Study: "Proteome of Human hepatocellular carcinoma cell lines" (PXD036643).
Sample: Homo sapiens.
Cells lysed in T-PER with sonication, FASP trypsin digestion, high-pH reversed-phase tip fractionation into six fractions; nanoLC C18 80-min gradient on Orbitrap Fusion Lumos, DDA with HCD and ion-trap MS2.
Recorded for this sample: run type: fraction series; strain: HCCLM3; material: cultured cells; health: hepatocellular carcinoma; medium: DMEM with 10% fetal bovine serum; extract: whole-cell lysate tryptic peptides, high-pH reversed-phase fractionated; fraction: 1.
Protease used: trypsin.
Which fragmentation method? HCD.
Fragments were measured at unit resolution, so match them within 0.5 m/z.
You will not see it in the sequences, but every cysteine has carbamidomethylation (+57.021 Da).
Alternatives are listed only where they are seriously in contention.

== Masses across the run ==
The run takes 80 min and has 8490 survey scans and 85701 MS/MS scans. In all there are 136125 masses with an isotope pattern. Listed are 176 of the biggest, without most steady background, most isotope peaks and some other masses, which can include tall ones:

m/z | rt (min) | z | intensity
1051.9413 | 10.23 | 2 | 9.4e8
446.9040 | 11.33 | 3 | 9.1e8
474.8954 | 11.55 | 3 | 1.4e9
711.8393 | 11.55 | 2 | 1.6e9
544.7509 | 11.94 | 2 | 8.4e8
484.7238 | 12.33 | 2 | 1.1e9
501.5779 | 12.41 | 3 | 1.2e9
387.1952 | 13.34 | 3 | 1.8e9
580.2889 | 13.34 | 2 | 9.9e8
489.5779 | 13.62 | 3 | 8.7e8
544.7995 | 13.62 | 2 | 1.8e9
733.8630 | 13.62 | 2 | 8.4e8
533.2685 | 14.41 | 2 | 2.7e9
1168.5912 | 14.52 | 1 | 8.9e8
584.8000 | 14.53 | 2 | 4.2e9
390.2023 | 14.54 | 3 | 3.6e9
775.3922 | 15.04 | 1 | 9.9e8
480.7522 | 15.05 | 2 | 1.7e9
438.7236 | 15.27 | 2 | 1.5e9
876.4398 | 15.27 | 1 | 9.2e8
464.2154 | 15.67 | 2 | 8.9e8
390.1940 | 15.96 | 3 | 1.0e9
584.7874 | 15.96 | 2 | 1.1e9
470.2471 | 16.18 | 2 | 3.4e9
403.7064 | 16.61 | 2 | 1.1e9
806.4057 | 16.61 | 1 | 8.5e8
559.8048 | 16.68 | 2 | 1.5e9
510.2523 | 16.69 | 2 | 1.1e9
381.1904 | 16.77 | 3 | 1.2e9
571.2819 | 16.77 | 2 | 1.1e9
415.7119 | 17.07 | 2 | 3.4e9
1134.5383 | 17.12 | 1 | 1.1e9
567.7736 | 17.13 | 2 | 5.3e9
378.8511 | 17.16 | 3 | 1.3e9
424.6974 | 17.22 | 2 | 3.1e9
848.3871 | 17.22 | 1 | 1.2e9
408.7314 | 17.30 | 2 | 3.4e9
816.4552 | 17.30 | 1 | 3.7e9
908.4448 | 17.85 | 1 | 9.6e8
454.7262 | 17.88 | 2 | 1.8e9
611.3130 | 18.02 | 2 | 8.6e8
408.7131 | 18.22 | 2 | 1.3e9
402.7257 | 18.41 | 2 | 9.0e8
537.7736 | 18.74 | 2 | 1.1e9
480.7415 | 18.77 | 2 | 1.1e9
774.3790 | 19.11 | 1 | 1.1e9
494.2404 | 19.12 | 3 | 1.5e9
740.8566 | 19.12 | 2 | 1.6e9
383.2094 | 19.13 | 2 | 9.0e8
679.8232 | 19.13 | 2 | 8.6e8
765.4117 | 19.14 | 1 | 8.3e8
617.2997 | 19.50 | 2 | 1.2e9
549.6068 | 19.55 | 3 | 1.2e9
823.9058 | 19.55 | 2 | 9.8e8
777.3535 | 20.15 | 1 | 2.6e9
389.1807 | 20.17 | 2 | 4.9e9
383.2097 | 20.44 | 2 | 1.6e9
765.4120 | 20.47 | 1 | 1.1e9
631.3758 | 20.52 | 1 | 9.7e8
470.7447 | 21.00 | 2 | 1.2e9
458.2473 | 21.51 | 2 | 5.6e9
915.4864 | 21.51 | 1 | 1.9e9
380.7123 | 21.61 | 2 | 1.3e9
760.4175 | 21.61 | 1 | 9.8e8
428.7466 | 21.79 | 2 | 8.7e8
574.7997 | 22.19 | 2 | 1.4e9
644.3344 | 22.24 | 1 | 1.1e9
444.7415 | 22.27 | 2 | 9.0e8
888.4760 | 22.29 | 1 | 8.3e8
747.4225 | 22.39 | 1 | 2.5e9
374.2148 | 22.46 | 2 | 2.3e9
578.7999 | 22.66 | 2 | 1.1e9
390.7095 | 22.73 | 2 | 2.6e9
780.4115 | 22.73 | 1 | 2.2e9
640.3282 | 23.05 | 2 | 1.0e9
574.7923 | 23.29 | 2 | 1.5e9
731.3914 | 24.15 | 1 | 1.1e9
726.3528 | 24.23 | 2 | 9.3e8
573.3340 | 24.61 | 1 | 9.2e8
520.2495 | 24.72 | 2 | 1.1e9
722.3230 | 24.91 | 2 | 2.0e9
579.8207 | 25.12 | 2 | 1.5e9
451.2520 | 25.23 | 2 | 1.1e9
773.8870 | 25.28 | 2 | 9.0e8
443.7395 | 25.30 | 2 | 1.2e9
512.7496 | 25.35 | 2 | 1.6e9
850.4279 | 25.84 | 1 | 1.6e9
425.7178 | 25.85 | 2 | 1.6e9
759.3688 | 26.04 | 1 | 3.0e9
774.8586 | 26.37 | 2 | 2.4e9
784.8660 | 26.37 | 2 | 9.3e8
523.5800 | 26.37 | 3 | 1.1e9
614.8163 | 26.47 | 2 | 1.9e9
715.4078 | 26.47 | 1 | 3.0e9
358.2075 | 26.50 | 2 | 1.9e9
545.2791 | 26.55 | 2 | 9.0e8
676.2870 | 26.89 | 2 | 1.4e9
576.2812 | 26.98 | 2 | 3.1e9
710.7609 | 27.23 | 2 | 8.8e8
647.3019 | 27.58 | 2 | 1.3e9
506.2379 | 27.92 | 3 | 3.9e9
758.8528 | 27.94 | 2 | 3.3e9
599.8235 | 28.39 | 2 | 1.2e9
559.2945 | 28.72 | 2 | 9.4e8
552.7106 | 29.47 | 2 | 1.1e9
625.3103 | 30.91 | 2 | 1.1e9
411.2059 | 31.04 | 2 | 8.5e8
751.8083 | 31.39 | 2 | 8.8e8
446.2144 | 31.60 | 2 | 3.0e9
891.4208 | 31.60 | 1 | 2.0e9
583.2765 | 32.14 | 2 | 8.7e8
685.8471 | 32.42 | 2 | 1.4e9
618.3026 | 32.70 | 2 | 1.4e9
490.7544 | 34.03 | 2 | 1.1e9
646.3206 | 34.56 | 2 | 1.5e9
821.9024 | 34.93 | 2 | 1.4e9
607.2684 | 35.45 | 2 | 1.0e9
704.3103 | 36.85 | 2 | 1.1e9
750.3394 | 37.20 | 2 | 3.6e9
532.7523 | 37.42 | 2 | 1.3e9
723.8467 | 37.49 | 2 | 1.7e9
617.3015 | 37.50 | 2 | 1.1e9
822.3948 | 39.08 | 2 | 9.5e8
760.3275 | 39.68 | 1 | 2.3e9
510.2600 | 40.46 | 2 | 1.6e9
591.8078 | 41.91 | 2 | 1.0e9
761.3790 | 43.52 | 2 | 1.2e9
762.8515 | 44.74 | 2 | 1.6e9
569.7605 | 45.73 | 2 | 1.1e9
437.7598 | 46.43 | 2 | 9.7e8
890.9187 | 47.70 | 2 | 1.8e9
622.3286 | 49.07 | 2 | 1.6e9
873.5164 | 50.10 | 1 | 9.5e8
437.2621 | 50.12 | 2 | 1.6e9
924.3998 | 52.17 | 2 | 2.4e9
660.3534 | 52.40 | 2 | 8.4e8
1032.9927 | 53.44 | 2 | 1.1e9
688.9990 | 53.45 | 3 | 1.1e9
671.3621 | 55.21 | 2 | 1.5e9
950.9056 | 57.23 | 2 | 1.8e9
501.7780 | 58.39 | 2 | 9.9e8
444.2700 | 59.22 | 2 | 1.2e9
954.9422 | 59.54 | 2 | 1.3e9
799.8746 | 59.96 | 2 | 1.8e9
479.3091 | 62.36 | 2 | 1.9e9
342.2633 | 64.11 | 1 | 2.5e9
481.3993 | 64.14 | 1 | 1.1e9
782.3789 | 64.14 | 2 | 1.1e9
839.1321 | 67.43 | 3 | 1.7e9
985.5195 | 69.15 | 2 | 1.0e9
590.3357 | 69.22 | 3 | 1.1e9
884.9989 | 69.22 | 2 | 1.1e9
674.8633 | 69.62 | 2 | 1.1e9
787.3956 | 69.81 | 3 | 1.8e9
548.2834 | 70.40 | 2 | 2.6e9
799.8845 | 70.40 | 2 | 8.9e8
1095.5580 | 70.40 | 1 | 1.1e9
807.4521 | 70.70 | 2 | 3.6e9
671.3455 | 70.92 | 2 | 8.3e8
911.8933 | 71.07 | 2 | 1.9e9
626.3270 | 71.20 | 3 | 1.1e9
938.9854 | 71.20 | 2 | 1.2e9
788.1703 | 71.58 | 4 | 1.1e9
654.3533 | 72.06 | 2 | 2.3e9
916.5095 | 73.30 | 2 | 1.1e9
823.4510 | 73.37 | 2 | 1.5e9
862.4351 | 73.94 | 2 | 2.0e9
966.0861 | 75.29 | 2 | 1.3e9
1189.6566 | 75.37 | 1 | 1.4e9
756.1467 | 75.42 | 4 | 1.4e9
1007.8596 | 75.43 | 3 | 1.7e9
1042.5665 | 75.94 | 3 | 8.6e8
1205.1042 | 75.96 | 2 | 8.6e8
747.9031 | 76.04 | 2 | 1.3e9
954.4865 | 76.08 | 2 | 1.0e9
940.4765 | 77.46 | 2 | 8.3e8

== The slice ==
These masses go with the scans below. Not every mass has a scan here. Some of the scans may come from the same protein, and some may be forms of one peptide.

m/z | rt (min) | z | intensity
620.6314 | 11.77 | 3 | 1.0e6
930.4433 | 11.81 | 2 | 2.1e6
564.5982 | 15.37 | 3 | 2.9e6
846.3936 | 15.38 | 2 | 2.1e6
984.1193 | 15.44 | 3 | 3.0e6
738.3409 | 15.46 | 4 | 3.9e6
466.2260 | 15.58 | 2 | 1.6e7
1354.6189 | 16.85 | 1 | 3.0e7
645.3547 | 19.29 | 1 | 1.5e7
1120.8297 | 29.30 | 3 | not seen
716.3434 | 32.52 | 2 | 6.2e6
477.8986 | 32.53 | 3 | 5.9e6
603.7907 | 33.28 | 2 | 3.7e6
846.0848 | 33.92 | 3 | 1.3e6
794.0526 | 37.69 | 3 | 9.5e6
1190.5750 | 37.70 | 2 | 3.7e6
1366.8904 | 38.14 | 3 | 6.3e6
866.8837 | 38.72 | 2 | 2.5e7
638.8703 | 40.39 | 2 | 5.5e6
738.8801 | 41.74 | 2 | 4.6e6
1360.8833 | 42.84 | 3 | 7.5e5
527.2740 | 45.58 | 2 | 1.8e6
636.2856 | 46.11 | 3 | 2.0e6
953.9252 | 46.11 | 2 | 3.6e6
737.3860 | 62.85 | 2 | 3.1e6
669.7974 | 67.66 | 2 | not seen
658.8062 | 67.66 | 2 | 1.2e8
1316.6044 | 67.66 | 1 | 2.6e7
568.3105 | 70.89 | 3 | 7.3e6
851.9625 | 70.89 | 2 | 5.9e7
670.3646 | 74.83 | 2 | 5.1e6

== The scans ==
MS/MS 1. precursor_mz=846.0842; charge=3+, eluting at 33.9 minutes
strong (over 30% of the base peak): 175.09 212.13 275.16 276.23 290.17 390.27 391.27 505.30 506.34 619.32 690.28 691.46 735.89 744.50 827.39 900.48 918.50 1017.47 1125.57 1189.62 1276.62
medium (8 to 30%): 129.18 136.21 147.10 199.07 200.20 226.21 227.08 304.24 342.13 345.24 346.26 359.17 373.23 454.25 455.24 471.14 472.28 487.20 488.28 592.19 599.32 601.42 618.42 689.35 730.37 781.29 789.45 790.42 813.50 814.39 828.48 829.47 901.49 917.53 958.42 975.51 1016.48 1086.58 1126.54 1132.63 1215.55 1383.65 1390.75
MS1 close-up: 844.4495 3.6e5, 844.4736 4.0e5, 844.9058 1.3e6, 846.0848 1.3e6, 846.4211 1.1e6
Peak labels:
129.18 a1
175.09 y1
276.23 y2
373.23 y3-H2O
391.27 y3
454.25 b4-H2O
472.28 b4
488.28 y4-H2O
506.34 y4
689.35 y18+++
690.28 y6
691.46 y6 M+1
900.48 y8
901.49 y8 M+1
958.42 b8
1016.48 b18++
1086.58 b9
1125.57 y10
1126.54 y10 M+1
1215.55 b10
Rank 1: RVSEVEEEKEPVPQPLPSDDTR
ID confidence: firm, 99%
Alternative assignments: none in contention

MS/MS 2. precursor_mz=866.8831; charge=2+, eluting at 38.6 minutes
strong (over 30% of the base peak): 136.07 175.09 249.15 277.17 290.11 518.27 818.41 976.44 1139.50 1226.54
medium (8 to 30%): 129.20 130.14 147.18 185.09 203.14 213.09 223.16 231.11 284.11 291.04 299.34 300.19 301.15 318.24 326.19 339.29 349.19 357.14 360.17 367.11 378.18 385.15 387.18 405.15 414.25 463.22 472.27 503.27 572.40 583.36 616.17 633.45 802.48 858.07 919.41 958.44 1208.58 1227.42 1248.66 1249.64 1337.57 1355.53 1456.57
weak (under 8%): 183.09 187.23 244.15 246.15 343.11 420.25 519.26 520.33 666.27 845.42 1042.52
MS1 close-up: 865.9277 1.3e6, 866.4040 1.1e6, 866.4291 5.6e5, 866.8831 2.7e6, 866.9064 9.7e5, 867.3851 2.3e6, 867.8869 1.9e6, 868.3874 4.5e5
Peak labels:
175.09 y1
249.15 a2
277.17 b2
290.11 y2
360.17 b3-H2O
378.18 b3
387.18 y3-H2O
405.15 y3
518.27 y4
519.26 y4 M+1
616.17 y5-NH3
818.41 y7
858.07 precursor-H2O++
919.41 y8
958.44 y9-H2O
976.44 y9
1139.50 y10
1208.58 y11-H2O
1226.54 y11
1227.42 y11 M+1
1337.57 y12-H2O
1355.53 y12
1456.57 y13
Rank 1: YLTESYGTGQDIDDR
ID confidence: firm, 99%
Alternative assignments: none in contention

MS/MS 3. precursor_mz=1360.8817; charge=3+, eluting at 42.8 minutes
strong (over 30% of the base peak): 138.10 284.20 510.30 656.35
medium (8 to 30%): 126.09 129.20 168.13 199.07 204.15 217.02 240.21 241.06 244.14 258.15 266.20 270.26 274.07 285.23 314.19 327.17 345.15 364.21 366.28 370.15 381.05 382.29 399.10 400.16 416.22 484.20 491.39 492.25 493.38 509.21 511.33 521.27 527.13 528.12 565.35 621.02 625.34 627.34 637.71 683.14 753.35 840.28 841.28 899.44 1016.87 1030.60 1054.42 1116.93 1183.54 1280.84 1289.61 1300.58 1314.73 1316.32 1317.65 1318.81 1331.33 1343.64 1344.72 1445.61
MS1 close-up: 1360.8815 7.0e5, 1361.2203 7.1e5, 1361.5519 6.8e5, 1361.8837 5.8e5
Peak labels:
129.20 y1-H2O
266.20 y2-H2O
270.26 b3
284.20 y2
399.10 b4
492.25 y4-H2O
509.21 b5-H2O
510.30 y4
511.33 y4 M+1
527.13 b5
625.34 y5
656.35 b6
753.35 y6
840.28 y7
841.28 y7 M+1
899.44 b8
1054.42 y9
1183.54 y10
1289.61 y22++
1314.73 y11
Rank 1: (pyro)-QASEQENEDSMAEAPESNHPEDQETMETISQDPEHK
ID confidence: good, 90%
Alternative assignments: none in contention

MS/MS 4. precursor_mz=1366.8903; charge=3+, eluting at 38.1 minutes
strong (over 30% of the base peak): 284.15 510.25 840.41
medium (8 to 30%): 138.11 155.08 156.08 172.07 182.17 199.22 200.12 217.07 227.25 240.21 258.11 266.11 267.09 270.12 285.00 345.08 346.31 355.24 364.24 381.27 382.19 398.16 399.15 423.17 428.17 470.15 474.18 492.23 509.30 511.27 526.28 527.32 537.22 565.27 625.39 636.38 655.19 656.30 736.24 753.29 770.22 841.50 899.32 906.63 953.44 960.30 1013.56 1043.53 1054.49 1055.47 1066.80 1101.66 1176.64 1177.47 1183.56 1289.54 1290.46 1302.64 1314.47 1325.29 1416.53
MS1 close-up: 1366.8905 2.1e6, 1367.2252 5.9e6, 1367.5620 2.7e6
Peak labels:
172.07 a2
182.17 b2-H2O
266.11 y2-H2O
270.12 b3-NH3
284.15 y2
398.16 b4-H2O
492.23 y4-H2O
510.25 y4
511.27 y4 M+1
526.28 b5-H2O
625.39 y5 or b11++
655.19 b6-H2O
753.29 y6
840.41 y7
841.50 y7 M+1
899.32 b8-NH3
953.44 y8
1054.49 y9
1055.47 y9 M+1
1176.64 y20++
1183.56 y10
1289.54 y22++
1314.47 y11
1325.29 y23++
Rank 1: QASEQENEDSMAEAPESNHPEDQETMETISQDPEHK picked at isotope +1
ID confidence: good, 85%
Alternative assignments: none in contention

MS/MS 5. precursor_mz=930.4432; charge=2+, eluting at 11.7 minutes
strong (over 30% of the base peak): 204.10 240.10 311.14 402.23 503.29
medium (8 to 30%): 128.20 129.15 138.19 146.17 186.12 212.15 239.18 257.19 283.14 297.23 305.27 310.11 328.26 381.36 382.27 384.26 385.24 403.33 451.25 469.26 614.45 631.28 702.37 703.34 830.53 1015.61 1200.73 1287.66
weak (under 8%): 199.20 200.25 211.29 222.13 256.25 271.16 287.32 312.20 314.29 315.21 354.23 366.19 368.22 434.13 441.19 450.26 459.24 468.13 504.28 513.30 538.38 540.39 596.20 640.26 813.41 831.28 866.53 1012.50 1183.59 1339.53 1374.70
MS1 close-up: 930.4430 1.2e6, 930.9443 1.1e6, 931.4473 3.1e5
Peak labels:
129.15 y1-H2O
186.12 y2-H2O
204.10 y2
239.18 b2-H2O
240.10 b2-NH3
257.19 b2
287.32 y3-H2O
305.27 y3
310.11 b3-H2O
311.14 b3-NH3
328.26 b3
381.36 b4-H2O
384.26 y4-H2O
402.23 y4
403.33 y4 M+1
468.13 b5-H2O
469.26 b5-NH3
503.29 y5
504.28 y5 M+1
614.45 y6-NH3
631.28 y6
702.37 y7
703.34 y7 M+1
813.41 y8-NH3
830.53 y8
866.53 y18++
1012.50 b11-H2O
1015.61 y10
1183.59 y12-NH3
1200.73 y12
1287.66 y13
1339.53 b14-H2O
1374.70 y14
Rank 1: QQAASSSGQGQQAQTPTGK
ID confidence: firm, 99%
Alternative assignments: none in contention

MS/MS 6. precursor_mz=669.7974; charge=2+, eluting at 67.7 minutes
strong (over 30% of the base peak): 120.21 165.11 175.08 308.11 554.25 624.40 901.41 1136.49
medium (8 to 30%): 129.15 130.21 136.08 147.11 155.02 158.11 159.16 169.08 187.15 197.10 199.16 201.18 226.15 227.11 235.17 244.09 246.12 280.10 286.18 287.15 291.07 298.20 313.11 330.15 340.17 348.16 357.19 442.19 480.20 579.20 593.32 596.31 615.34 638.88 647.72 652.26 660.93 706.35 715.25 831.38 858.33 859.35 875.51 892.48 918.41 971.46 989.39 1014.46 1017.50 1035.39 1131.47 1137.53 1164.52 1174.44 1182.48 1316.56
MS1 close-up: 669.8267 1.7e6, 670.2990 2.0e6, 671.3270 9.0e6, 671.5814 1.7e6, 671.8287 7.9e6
Peak labels:
158.11 y1-NH3
159.16 W immonium
175.08 y1
280.10 a2
308.11 b2
480.20 y4
579.20 a4
596.31 y9++
660.93 precursor-H2O++
715.25 y6-NH3
901.41 y7-NH3
918.41 y7
1014.46 y8-NH3
1017.50 b8
1164.52 b9
1174.44 y9-NH3
Rank 1: FCIWTESAFR and a sodium ion in place of a proton (+21.982 Da), position not fixed by the fragments
ID confidence: good, 90%
Alternative assignments: none in contention

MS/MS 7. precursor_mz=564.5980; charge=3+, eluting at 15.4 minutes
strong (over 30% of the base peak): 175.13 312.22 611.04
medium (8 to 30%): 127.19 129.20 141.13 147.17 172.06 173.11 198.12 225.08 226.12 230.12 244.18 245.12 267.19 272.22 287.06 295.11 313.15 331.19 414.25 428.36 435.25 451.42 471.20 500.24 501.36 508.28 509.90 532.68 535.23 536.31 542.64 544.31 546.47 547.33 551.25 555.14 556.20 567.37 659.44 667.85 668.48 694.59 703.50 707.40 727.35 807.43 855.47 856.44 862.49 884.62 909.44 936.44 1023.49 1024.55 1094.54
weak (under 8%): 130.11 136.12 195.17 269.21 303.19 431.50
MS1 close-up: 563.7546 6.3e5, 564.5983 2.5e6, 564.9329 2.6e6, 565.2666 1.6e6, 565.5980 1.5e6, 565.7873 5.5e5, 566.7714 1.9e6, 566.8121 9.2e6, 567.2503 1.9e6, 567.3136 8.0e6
Peak labels:
172.06 b3
175.13 y1
287.06 b4
312.22 y2
509.90 y8++
555.14 y4
567.37 y9++
611.04 y10++
667.85 y11++
703.50 y12++
862.49 y7
909.44 b10-H2O
Rank 1: GGGDANSDRPPLQDHR
ID confidence: firm, 99%
Alternative assignments: none in contention

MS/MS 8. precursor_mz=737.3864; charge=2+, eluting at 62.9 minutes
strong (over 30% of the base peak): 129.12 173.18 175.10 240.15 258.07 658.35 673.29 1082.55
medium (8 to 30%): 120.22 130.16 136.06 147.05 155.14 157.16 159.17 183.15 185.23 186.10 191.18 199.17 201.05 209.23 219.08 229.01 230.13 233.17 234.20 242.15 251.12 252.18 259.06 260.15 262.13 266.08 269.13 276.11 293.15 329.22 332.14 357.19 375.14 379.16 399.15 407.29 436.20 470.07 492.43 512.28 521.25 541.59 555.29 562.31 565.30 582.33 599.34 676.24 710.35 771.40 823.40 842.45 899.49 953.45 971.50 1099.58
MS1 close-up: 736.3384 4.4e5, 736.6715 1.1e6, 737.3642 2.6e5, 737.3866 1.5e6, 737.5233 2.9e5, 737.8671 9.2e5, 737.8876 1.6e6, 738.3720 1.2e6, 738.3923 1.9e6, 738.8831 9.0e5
Peak labels:
129.12 y1-H2O
147.05 a2 or y1
175.10 b2
242.15 y2-H2O
258.07 b3-H2O
260.15 y2
276.11 b3
357.19 b4-H2O
375.14 b4
407.29 y3
521.25 y4
658.35 y5
771.40 y6
842.45 y7
953.45 b9
971.50 y8
1082.55 y9-NH3
1099.58 y9
Rank 1: SSTVQEALHNFLK
ID confidence: firm, 99%
Alternative assignments: none in contention

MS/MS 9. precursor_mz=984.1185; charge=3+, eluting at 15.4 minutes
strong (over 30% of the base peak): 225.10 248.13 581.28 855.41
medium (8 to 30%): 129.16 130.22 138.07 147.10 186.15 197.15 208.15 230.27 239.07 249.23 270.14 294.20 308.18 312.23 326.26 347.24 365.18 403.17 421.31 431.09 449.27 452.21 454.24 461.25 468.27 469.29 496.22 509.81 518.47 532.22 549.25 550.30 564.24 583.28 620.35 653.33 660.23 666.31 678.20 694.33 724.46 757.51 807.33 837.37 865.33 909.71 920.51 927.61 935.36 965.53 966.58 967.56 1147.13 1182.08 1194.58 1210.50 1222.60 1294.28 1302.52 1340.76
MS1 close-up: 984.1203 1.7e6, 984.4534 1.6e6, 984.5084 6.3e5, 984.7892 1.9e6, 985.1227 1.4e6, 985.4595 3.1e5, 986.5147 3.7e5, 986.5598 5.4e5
Peak labels:
147.10 y1
197.15 a2
225.10 b2
248.13 y2
294.20 b3-H2O
312.23 b3
347.24 y3
431.09 b4-H2O
449.27 b4
461.25 y4
468.27 b8++
532.22 y5 or b5-H2O
660.23 b6-H2O
678.20 b6
807.33 b7
909.71 y26+++
927.61 y10
935.36 b8
1194.58 y12-NH3 or a11
1210.50 b23++
1222.60 b11
1302.52 b25++
1340.76 y13
Rank 1: SHSHTQEQTGETASEEQRPGGPSANVTK
ID confidence: firm, 99%
Alternative assignments: none in contention

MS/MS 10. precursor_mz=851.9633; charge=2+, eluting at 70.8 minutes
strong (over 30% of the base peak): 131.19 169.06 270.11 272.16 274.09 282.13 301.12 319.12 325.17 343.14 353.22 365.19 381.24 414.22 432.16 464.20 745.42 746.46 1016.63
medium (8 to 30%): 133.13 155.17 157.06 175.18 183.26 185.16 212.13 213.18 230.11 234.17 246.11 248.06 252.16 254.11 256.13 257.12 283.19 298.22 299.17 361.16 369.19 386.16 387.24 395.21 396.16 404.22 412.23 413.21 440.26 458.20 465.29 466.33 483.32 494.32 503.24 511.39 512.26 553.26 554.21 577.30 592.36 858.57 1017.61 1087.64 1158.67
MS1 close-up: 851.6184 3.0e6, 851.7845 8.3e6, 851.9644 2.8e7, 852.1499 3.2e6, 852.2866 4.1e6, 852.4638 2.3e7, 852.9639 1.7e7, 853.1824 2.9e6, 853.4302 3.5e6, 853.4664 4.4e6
Peak labels:
234.17 y2
246.11 a2
256.13 b2-H2O
274.09 b2
343.14 b3-H2O
361.16 b3
365.19 y3
404.22 a4
414.22 b4-H2O
432.16 b4
464.20 y4
577.30 y5
745.42 y7
746.46 y7 M+1
858.57 y8
1016.63 y10
1017.61 y10 M+1
1087.64 y11
1158.67 y12
Rank 1: ICSALAASALPALVMSK
ID confidence: firm, 99%
Alternative assignments: none in contention

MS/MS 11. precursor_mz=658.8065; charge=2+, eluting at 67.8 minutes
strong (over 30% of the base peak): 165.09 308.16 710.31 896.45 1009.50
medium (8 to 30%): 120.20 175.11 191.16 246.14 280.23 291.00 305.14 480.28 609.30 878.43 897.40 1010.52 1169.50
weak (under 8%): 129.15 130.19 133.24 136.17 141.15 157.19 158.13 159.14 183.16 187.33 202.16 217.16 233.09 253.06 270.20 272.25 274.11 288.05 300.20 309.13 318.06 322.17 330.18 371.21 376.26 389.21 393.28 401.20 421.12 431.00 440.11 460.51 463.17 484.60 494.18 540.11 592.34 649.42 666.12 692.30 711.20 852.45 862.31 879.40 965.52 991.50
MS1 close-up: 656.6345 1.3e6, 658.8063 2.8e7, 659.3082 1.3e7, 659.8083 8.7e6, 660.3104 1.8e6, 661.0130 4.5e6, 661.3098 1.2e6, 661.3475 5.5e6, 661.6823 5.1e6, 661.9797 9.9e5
Against scan 6, the neutral mass is about 21.98 Da lighter. Recurring here: that scan's b2, y1 and y4. Moved by the same mass: that scan's y7 to 896.45.
Peak labels:
157.19 y1-H2O
158.13 y1-NH3
159.14 W immonium
175.11 y1
280.23 a2
305.14 y2-NH3 or y5++
308.16 b2
322.17 y2
376.26 y3-NH3
421.12 b3
463.17 y4-NH3
480.28 y4
592.34 y5-NH3
609.30 y5
692.30 y6-H2O
710.31 y6
711.20 y6 M+1
878.43 y7-H2O
896.45 y7
897.40 y7 M+1
991.50 y8-H2O
1009.50 y8
1010.52 y8 M+1
1169.50 y9
Rank 1: FCIWTESAFR
ID confidence: firm, 99%
Alternative assignments: none in contention

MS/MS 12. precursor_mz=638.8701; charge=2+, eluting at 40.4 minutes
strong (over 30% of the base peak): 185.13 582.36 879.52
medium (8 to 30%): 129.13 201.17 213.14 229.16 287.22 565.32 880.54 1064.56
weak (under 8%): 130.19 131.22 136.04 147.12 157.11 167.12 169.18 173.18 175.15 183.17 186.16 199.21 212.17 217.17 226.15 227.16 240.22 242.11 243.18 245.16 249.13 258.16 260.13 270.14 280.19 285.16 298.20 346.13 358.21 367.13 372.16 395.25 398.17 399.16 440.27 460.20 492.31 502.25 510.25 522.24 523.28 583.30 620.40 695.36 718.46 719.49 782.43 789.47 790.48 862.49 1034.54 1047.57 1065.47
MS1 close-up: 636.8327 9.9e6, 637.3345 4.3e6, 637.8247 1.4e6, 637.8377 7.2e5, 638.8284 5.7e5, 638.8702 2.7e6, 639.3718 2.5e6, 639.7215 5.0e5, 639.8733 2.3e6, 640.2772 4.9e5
Peak labels:
136.04 Y immonium
157.11 y1-H2O
175.15 y1
242.11 b2
565.32 y4-NH3 or b5-NH3
582.36 y4 or b5
862.49 y7-NH3
879.52 y7
880.54 y7 M+1
Rank 1: KLRLAIEDYR
ID confidence: good, 90%
Alternative assignments: none in contention

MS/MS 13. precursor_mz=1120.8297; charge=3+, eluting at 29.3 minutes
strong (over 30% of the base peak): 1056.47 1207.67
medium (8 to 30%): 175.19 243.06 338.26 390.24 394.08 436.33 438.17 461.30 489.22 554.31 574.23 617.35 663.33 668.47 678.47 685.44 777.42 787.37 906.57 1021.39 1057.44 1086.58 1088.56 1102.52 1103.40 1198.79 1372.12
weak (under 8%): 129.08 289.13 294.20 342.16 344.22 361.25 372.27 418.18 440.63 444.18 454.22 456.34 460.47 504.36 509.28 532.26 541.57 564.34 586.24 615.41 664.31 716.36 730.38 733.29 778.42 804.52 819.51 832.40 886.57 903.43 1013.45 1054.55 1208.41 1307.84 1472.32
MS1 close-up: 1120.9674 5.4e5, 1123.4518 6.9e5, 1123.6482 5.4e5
Peak labels:
175.19 y1
289.13 b2
390.24 a3
418.18 b3
461.30 a4
489.22 b4
617.35 y5
1198.79 y22-H2O++
1207.67 y22++
1372.12 y25++
1472.32 y27++
Rank 1: KCEAEEAEPPAATQPQTSETQTSHLPESER with a sodium ion in place of a proton (+21.982 Da) (unlocalised)
ID confidence: tentative, 40%
Alternative assignments: none in contention

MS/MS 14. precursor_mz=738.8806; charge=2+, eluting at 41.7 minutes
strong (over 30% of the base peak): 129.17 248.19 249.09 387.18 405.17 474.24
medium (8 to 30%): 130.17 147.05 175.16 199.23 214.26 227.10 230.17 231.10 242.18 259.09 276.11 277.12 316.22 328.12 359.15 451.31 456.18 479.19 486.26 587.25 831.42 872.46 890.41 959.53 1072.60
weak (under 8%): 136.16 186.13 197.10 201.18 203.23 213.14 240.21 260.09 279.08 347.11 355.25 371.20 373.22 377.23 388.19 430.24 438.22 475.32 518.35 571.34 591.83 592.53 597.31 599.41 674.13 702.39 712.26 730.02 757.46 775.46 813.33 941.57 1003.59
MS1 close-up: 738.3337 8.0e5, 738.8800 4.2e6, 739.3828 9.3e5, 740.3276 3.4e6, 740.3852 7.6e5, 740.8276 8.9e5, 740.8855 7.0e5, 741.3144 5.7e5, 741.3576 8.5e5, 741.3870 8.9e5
Peak labels:
129.17 y1-H2O
147.05 y1
230.17 y2-H2O
231.10 y2-NH3
248.19 y2
259.09 b2-H2O
277.12 b2
359.15 y3-H2O
387.18 b3-H2O
405.17 b3
456.18 y4-H2O
474.24 y4
475.32 y4 M+1
518.35 b4
587.25 y5
702.39 y6
730.02 precursor-H2O++
757.46 b6-H2O
775.46 b6
813.33 y7-H2O
831.42 y7
872.46 b7-H2O
890.41 b7
941.57 y8-H2O
959.53 y8
1003.59 b8
1072.60 y9
Rank 1: EFQIKEDIPETK
ID confidence: firm, 99%
Alternative assignments: none in contention

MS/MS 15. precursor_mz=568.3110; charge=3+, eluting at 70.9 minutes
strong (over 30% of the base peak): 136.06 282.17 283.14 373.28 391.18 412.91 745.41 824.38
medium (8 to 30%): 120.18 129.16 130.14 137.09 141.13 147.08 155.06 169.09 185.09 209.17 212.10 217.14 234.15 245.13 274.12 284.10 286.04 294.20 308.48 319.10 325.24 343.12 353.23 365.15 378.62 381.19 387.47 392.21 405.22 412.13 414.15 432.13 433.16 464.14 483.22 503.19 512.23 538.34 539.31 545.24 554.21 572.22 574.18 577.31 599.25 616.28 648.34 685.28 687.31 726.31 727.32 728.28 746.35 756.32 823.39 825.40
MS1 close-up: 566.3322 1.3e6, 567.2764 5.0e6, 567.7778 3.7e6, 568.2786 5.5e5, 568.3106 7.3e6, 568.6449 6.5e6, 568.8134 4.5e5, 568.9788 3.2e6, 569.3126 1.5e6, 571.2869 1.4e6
The same neutral mass as scan 10, in a different charge state and at about the same time. The peaks in common include that scan's b2, b4, y2, y3, y4, y5 and y7.
Peak labels:
147.08 y1
234.15 y2
274.12 b2
343.12 b3-H2O
365.15 y3
373.28 y7++
432.13 b4
464.14 y4
545.24 b5
577.31 y5
616.28 b6
648.34 y6
687.31 b7
745.41 y7
746.35 y7 M+1
756.32 b8-H2O
Rank 1: ICSALAASALPALVMSK
ID confidence: firm, 99%
Alternative assignments: none in contention

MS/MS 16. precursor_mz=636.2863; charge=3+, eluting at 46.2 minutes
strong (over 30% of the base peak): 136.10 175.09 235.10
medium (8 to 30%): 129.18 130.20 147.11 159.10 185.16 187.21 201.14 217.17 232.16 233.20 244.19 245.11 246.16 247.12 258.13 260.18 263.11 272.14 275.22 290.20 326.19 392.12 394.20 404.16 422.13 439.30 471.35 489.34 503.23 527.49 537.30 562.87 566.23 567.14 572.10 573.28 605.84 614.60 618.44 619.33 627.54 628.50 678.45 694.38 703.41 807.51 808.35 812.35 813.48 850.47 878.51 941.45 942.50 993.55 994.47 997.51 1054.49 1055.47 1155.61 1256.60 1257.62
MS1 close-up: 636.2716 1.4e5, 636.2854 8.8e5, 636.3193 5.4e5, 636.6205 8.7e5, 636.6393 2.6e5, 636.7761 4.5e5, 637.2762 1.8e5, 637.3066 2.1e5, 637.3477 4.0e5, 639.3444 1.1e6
Peak labels:
147.11 y1
235.10 a2
245.11 b2-H2O or y4++
246.16 y2
263.11 b2
392.12 b3
471.35 y8++ or y4-H2O
489.34 y4
618.44 y5
678.45 y12++
812.35 y7
813.48 y7 M+1
941.45 y8
942.50 y8 M+1
1054.49 y9
1055.47 y9 M+1
1155.61 y10
1256.60 y11
1257.62 y11 M+1
Rank 1: DFECVTTLEGHENEVK
ID confidence: firm, 99%
Alternative assignments: none in contention

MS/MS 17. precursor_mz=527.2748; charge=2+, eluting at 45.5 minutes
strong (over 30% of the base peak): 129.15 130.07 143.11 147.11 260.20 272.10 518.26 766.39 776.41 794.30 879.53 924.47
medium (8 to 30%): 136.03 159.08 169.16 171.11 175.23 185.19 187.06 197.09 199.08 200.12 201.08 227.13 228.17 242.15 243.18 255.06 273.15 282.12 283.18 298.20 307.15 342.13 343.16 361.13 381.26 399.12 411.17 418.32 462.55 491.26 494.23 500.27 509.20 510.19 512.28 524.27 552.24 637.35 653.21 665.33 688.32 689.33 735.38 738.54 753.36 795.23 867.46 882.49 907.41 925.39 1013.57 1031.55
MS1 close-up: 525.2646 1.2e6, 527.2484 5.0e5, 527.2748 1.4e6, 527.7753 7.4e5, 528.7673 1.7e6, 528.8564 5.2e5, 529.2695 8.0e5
Peak labels:
129.15 y1-H2O
147.11 y1
159.08 a2
187.06 b2
242.15 y2-H2O
260.20 y2
399.12 b4-H2O
411.17 y3
512.28 b5-H2O
518.26 precursor-H2O++
524.27 y4
637.35 y5
738.54 y6
776.41 b7-H2O
794.30 b7
795.23 b7 M+1
867.46 y7
907.41 b8
924.47 y8
925.39 y8 M+1
Rank 1: EGETIIELK with a sodium ion in place of a proton (+21.982 Da); the site is not settled
ID confidence: good, 90%
Alternative assignments: none in contention

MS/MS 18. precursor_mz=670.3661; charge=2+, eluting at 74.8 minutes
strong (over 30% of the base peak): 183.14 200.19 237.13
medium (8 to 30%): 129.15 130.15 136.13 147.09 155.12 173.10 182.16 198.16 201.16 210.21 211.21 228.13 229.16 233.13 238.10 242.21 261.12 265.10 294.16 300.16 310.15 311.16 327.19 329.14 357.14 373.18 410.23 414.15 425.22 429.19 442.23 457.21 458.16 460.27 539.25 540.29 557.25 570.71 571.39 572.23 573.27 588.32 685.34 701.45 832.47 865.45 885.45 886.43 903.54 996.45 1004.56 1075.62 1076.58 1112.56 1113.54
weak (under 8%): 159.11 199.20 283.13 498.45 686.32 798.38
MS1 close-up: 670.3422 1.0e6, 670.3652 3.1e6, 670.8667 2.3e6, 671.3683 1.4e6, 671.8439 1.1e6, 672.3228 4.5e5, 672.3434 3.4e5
Peak labels:
129.15 y1-H2O
136.13 Y immonium
147.09 y1
237.13 a2
242.21 y2-H2O
265.10 b2
373.18 y3
442.23 y4-H2O
460.27 y4
571.39 y5-NH3
588.32 y5
701.45 y6
832.47 y7
903.54 y8
1004.56 y9
1075.62 y10
1076.58 y10 M+1
Rank 1: TYATAMLQSLLK
ID confidence: firm, 99%
Alternative assignments: none in contention

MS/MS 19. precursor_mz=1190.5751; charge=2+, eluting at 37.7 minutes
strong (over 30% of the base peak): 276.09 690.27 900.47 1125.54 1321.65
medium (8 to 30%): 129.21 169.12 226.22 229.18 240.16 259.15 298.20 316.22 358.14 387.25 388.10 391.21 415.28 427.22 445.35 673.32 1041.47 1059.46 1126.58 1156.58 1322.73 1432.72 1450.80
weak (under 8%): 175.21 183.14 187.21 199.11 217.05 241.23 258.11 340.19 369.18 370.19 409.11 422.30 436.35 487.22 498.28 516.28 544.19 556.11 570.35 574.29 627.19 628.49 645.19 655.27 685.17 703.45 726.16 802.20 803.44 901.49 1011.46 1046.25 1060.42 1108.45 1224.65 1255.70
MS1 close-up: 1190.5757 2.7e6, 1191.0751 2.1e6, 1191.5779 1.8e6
Relative to scan 1, the neutral mass is about 156.10 Da lighter. Recurring here: that scan's y1, y2, y3, y6, y8 and y10. Shifted by that mass: scan 1's b4 to 316.22 (b3 here), b10 to 1059.46 (b9 here).
Peak labels:
169.12 b2-H2O
175.21 y1
187.21 b2
258.11 y2-H2O
259.15 y2-NH3
276.09 y2
298.20 b3-H2O
316.22 b3
387.25 a4
391.21 y3
415.28 b4
516.28 a5
544.19 b5
655.27 b6-H2O
673.32 b6
690.27 y6
803.44 y7
900.47 y8
901.49 y8 M+1
1011.46 y9-NH3
1041.47 b9-H2O
1059.46 b9
1060.42 b9 M+1
1108.45 y10-NH3
1125.54 y10
1126.58 y10 M+1
1156.58 b10
1224.65 y11
1255.70 b11
1321.65 y12
1322.73 y12 M+1
1432.72 y13-H2O
1450.80 y13
Rank 1: VSEVEEEKEPVPQPLPSDDTR
ID confidence: firm, 99%
Alternative assignments: none in contention

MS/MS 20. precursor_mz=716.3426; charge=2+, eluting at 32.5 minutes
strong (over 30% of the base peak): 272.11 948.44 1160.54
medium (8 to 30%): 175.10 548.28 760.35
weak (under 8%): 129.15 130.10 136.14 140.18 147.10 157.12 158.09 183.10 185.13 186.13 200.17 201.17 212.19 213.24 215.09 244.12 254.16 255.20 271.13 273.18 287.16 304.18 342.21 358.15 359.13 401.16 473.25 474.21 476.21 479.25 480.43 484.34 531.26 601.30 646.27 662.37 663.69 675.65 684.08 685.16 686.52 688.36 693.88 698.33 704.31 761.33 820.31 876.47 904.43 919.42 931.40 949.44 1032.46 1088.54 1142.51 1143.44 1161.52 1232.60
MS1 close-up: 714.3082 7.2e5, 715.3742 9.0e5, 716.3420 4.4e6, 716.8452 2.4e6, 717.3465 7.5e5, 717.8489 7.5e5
Peak labels:
175.10 y1
254.16 y2-H2O
255.20 y2-NH3
272.11 y2
484.34 y4
548.28 b5
704.31 b6
948.44 b8
949.44 b8 M+1
1160.54 b10
1161.52 b10 M+1
Rank 1: LTADFREDPDPR
ID confidence: good, 85%
Alternative assignments: none in contention

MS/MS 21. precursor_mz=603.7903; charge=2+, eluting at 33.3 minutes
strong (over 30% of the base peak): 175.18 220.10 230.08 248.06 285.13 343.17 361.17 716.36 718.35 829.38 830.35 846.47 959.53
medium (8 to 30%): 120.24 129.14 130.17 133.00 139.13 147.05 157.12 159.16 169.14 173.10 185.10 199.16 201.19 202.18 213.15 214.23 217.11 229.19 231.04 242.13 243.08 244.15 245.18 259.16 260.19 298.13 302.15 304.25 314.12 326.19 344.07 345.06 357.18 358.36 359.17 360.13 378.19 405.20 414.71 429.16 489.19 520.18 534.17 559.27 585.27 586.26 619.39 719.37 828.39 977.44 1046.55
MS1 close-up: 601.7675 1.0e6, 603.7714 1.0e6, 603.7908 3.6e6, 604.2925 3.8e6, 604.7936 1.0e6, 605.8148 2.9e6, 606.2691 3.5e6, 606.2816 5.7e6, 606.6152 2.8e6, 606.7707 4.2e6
Peak labels:
133.00 a1
157.12 y1-H2O
175.18 y1
220.10 a2
230.08 b2-H2O
248.06 b2
304.25 y2
343.17 b3-H2O
361.17 b3
405.20 y3
489.19 b4
534.17 y4
585.27 b5-NH3
718.35 y6
719.37 y6 M+1
828.39 y7-H2O
829.38 y7-NH3
846.47 y7
959.53 y8
1046.55 y9
Rank 1: CSLQLAETER
ID confidence: firm, 99%
Alternative assignments: none in contention

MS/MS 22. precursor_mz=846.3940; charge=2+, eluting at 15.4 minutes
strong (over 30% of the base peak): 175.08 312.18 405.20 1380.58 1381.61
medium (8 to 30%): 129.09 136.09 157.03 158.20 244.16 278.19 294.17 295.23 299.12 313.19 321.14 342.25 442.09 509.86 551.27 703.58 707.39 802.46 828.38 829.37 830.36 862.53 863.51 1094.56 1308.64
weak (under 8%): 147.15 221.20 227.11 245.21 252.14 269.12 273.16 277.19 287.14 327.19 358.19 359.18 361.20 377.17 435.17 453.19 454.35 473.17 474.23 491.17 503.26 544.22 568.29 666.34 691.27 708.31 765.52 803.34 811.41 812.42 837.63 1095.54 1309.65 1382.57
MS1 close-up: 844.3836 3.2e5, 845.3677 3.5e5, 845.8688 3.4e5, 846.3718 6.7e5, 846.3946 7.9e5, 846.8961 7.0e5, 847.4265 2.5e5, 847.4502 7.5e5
The same neutral mass as scan 7, in a different charge state and at about the same time. Shared peaks include scan 7's b4, y1, y2, y7, y8++ and y12++.
Peak labels:
157.03 y1-H2O
175.08 y1
269.12 b4-H2O
287.14 b4
294.17 y2-H2O
295.23 y2-NH3
312.18 y2
358.19 b5
509.86 y8++
703.58 y12++
765.52 y6
830.36 b9
837.63 precursor-H2O++
862.53 y7
863.51 y7 M+1
1380.58 b14
1381.61 b14 M+1
Rank 1: GGGDANSDRPPLQDHR
ID confidence: good, 90%
Alternative assignments: none in contention

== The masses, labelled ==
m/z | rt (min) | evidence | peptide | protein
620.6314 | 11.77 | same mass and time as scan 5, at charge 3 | QQAASSSGQGQQAQTPTGK | CSNK1A1
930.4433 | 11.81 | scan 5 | QQAASSSGQGQQAQTPTGK | CSNK1A1
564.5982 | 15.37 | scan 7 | GGGDANSDRPPLQDHR | RPAP1
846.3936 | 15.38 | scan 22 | GGGDANSDRPPLQDHR | RPAP1
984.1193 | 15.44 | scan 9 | SHSHTQEQTGETASEEQRPGGPSANVTK | RPAP1
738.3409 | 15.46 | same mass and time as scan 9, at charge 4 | SHSHTQEQTGETASEEQRPGGPSANVTK | RPAP1
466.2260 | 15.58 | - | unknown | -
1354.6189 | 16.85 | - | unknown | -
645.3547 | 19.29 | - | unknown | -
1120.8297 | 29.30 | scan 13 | KCEAEEAEPPAATQPQTSETQTSHLPESER, carrying a sodium ion in place of a proton (+21.982 Da) at an undetermined site (only a guess) | ACIN1, if the peptide is right
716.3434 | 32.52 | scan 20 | LTADFREDPDPR | -
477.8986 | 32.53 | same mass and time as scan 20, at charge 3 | LTADFREDPDPR | -
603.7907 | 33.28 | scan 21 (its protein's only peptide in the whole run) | CSLQLAETER | NDUFAF5 (rests on one peptide)
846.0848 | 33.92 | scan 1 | RVSEVEEEKEPVPQPLPSDDTR | SART1
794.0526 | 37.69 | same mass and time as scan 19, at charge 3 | VSEVEEEKEPVPQPLPSDDTR | SART1
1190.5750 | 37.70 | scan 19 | VSEVEEEKEPVPQPLPSDDTR | SART1
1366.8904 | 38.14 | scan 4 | QASEQENEDSMAEAPESNHPEDQETMETISQDPEHK picked at isotope +1 | TRMT6
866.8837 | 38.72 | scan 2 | YLTESYGTGQDIDDR | MYO6
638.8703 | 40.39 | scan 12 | KLRLAIEDYR | KAZN
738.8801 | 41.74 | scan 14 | EFQIKEDIPETK | NMI
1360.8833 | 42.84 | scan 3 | (pyro)-QASEQENEDSMAEAPESNHPEDQETMETISQDPEHK | TRMT6
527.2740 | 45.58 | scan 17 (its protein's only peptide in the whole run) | EGETIIELK, carrying a sodium ion in place of a proton (+21.982 Da) at an undetermined site | CD47 (rests on one peptide)
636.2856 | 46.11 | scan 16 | DFECVTTLEGHENEVK | CIAO1
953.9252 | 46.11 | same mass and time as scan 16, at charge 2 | DFECVTTLEGHENEVK | CIAO1
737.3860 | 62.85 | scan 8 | SSTVQEALHNFLK | RMDN2
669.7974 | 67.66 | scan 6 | FCIWTESAFR and a sodium ion in place of a proton (+21.982 Da), position not fixed by the fragments | RPL4
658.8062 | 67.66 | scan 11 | FCIWTESAFR | RPL4
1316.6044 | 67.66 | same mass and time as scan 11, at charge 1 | FCIWTESAFR | RPL4
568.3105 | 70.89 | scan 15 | ICSALAASALPALVMSK | RPL4
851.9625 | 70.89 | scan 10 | ICSALAASALPALVMSK | RPL4
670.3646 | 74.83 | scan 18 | TYATAMLQSLLK | MYO6

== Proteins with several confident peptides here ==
- Scans 1 and 19: 2 peptides of U4/U6.U5 tri-snRNP-associated protein 1 (SART1, O43290). These scans cover residues 446-467 of its 800 residues.
- Scans 2 and 18: 2 peptides of Unconventional myosin-VI (MYO6, Q9UM54). These scans cover residues 167-181 and 1283-1294 of its 1294 residues.
- Scans 6, 10, 11 and 15: 2 peptides of Large ribosomal subunit protein uL4 (RPL4, P36578). These scans cover residues 124-140 and 249-258 of its 427 residues.
- Scans 7, 9 and 22: 2 peptides of RNA polymerase II-associated protein 1 (RPAP1, Q9BWH6). These scans cover residues 39-54 and 264-291 of its 1393 residues.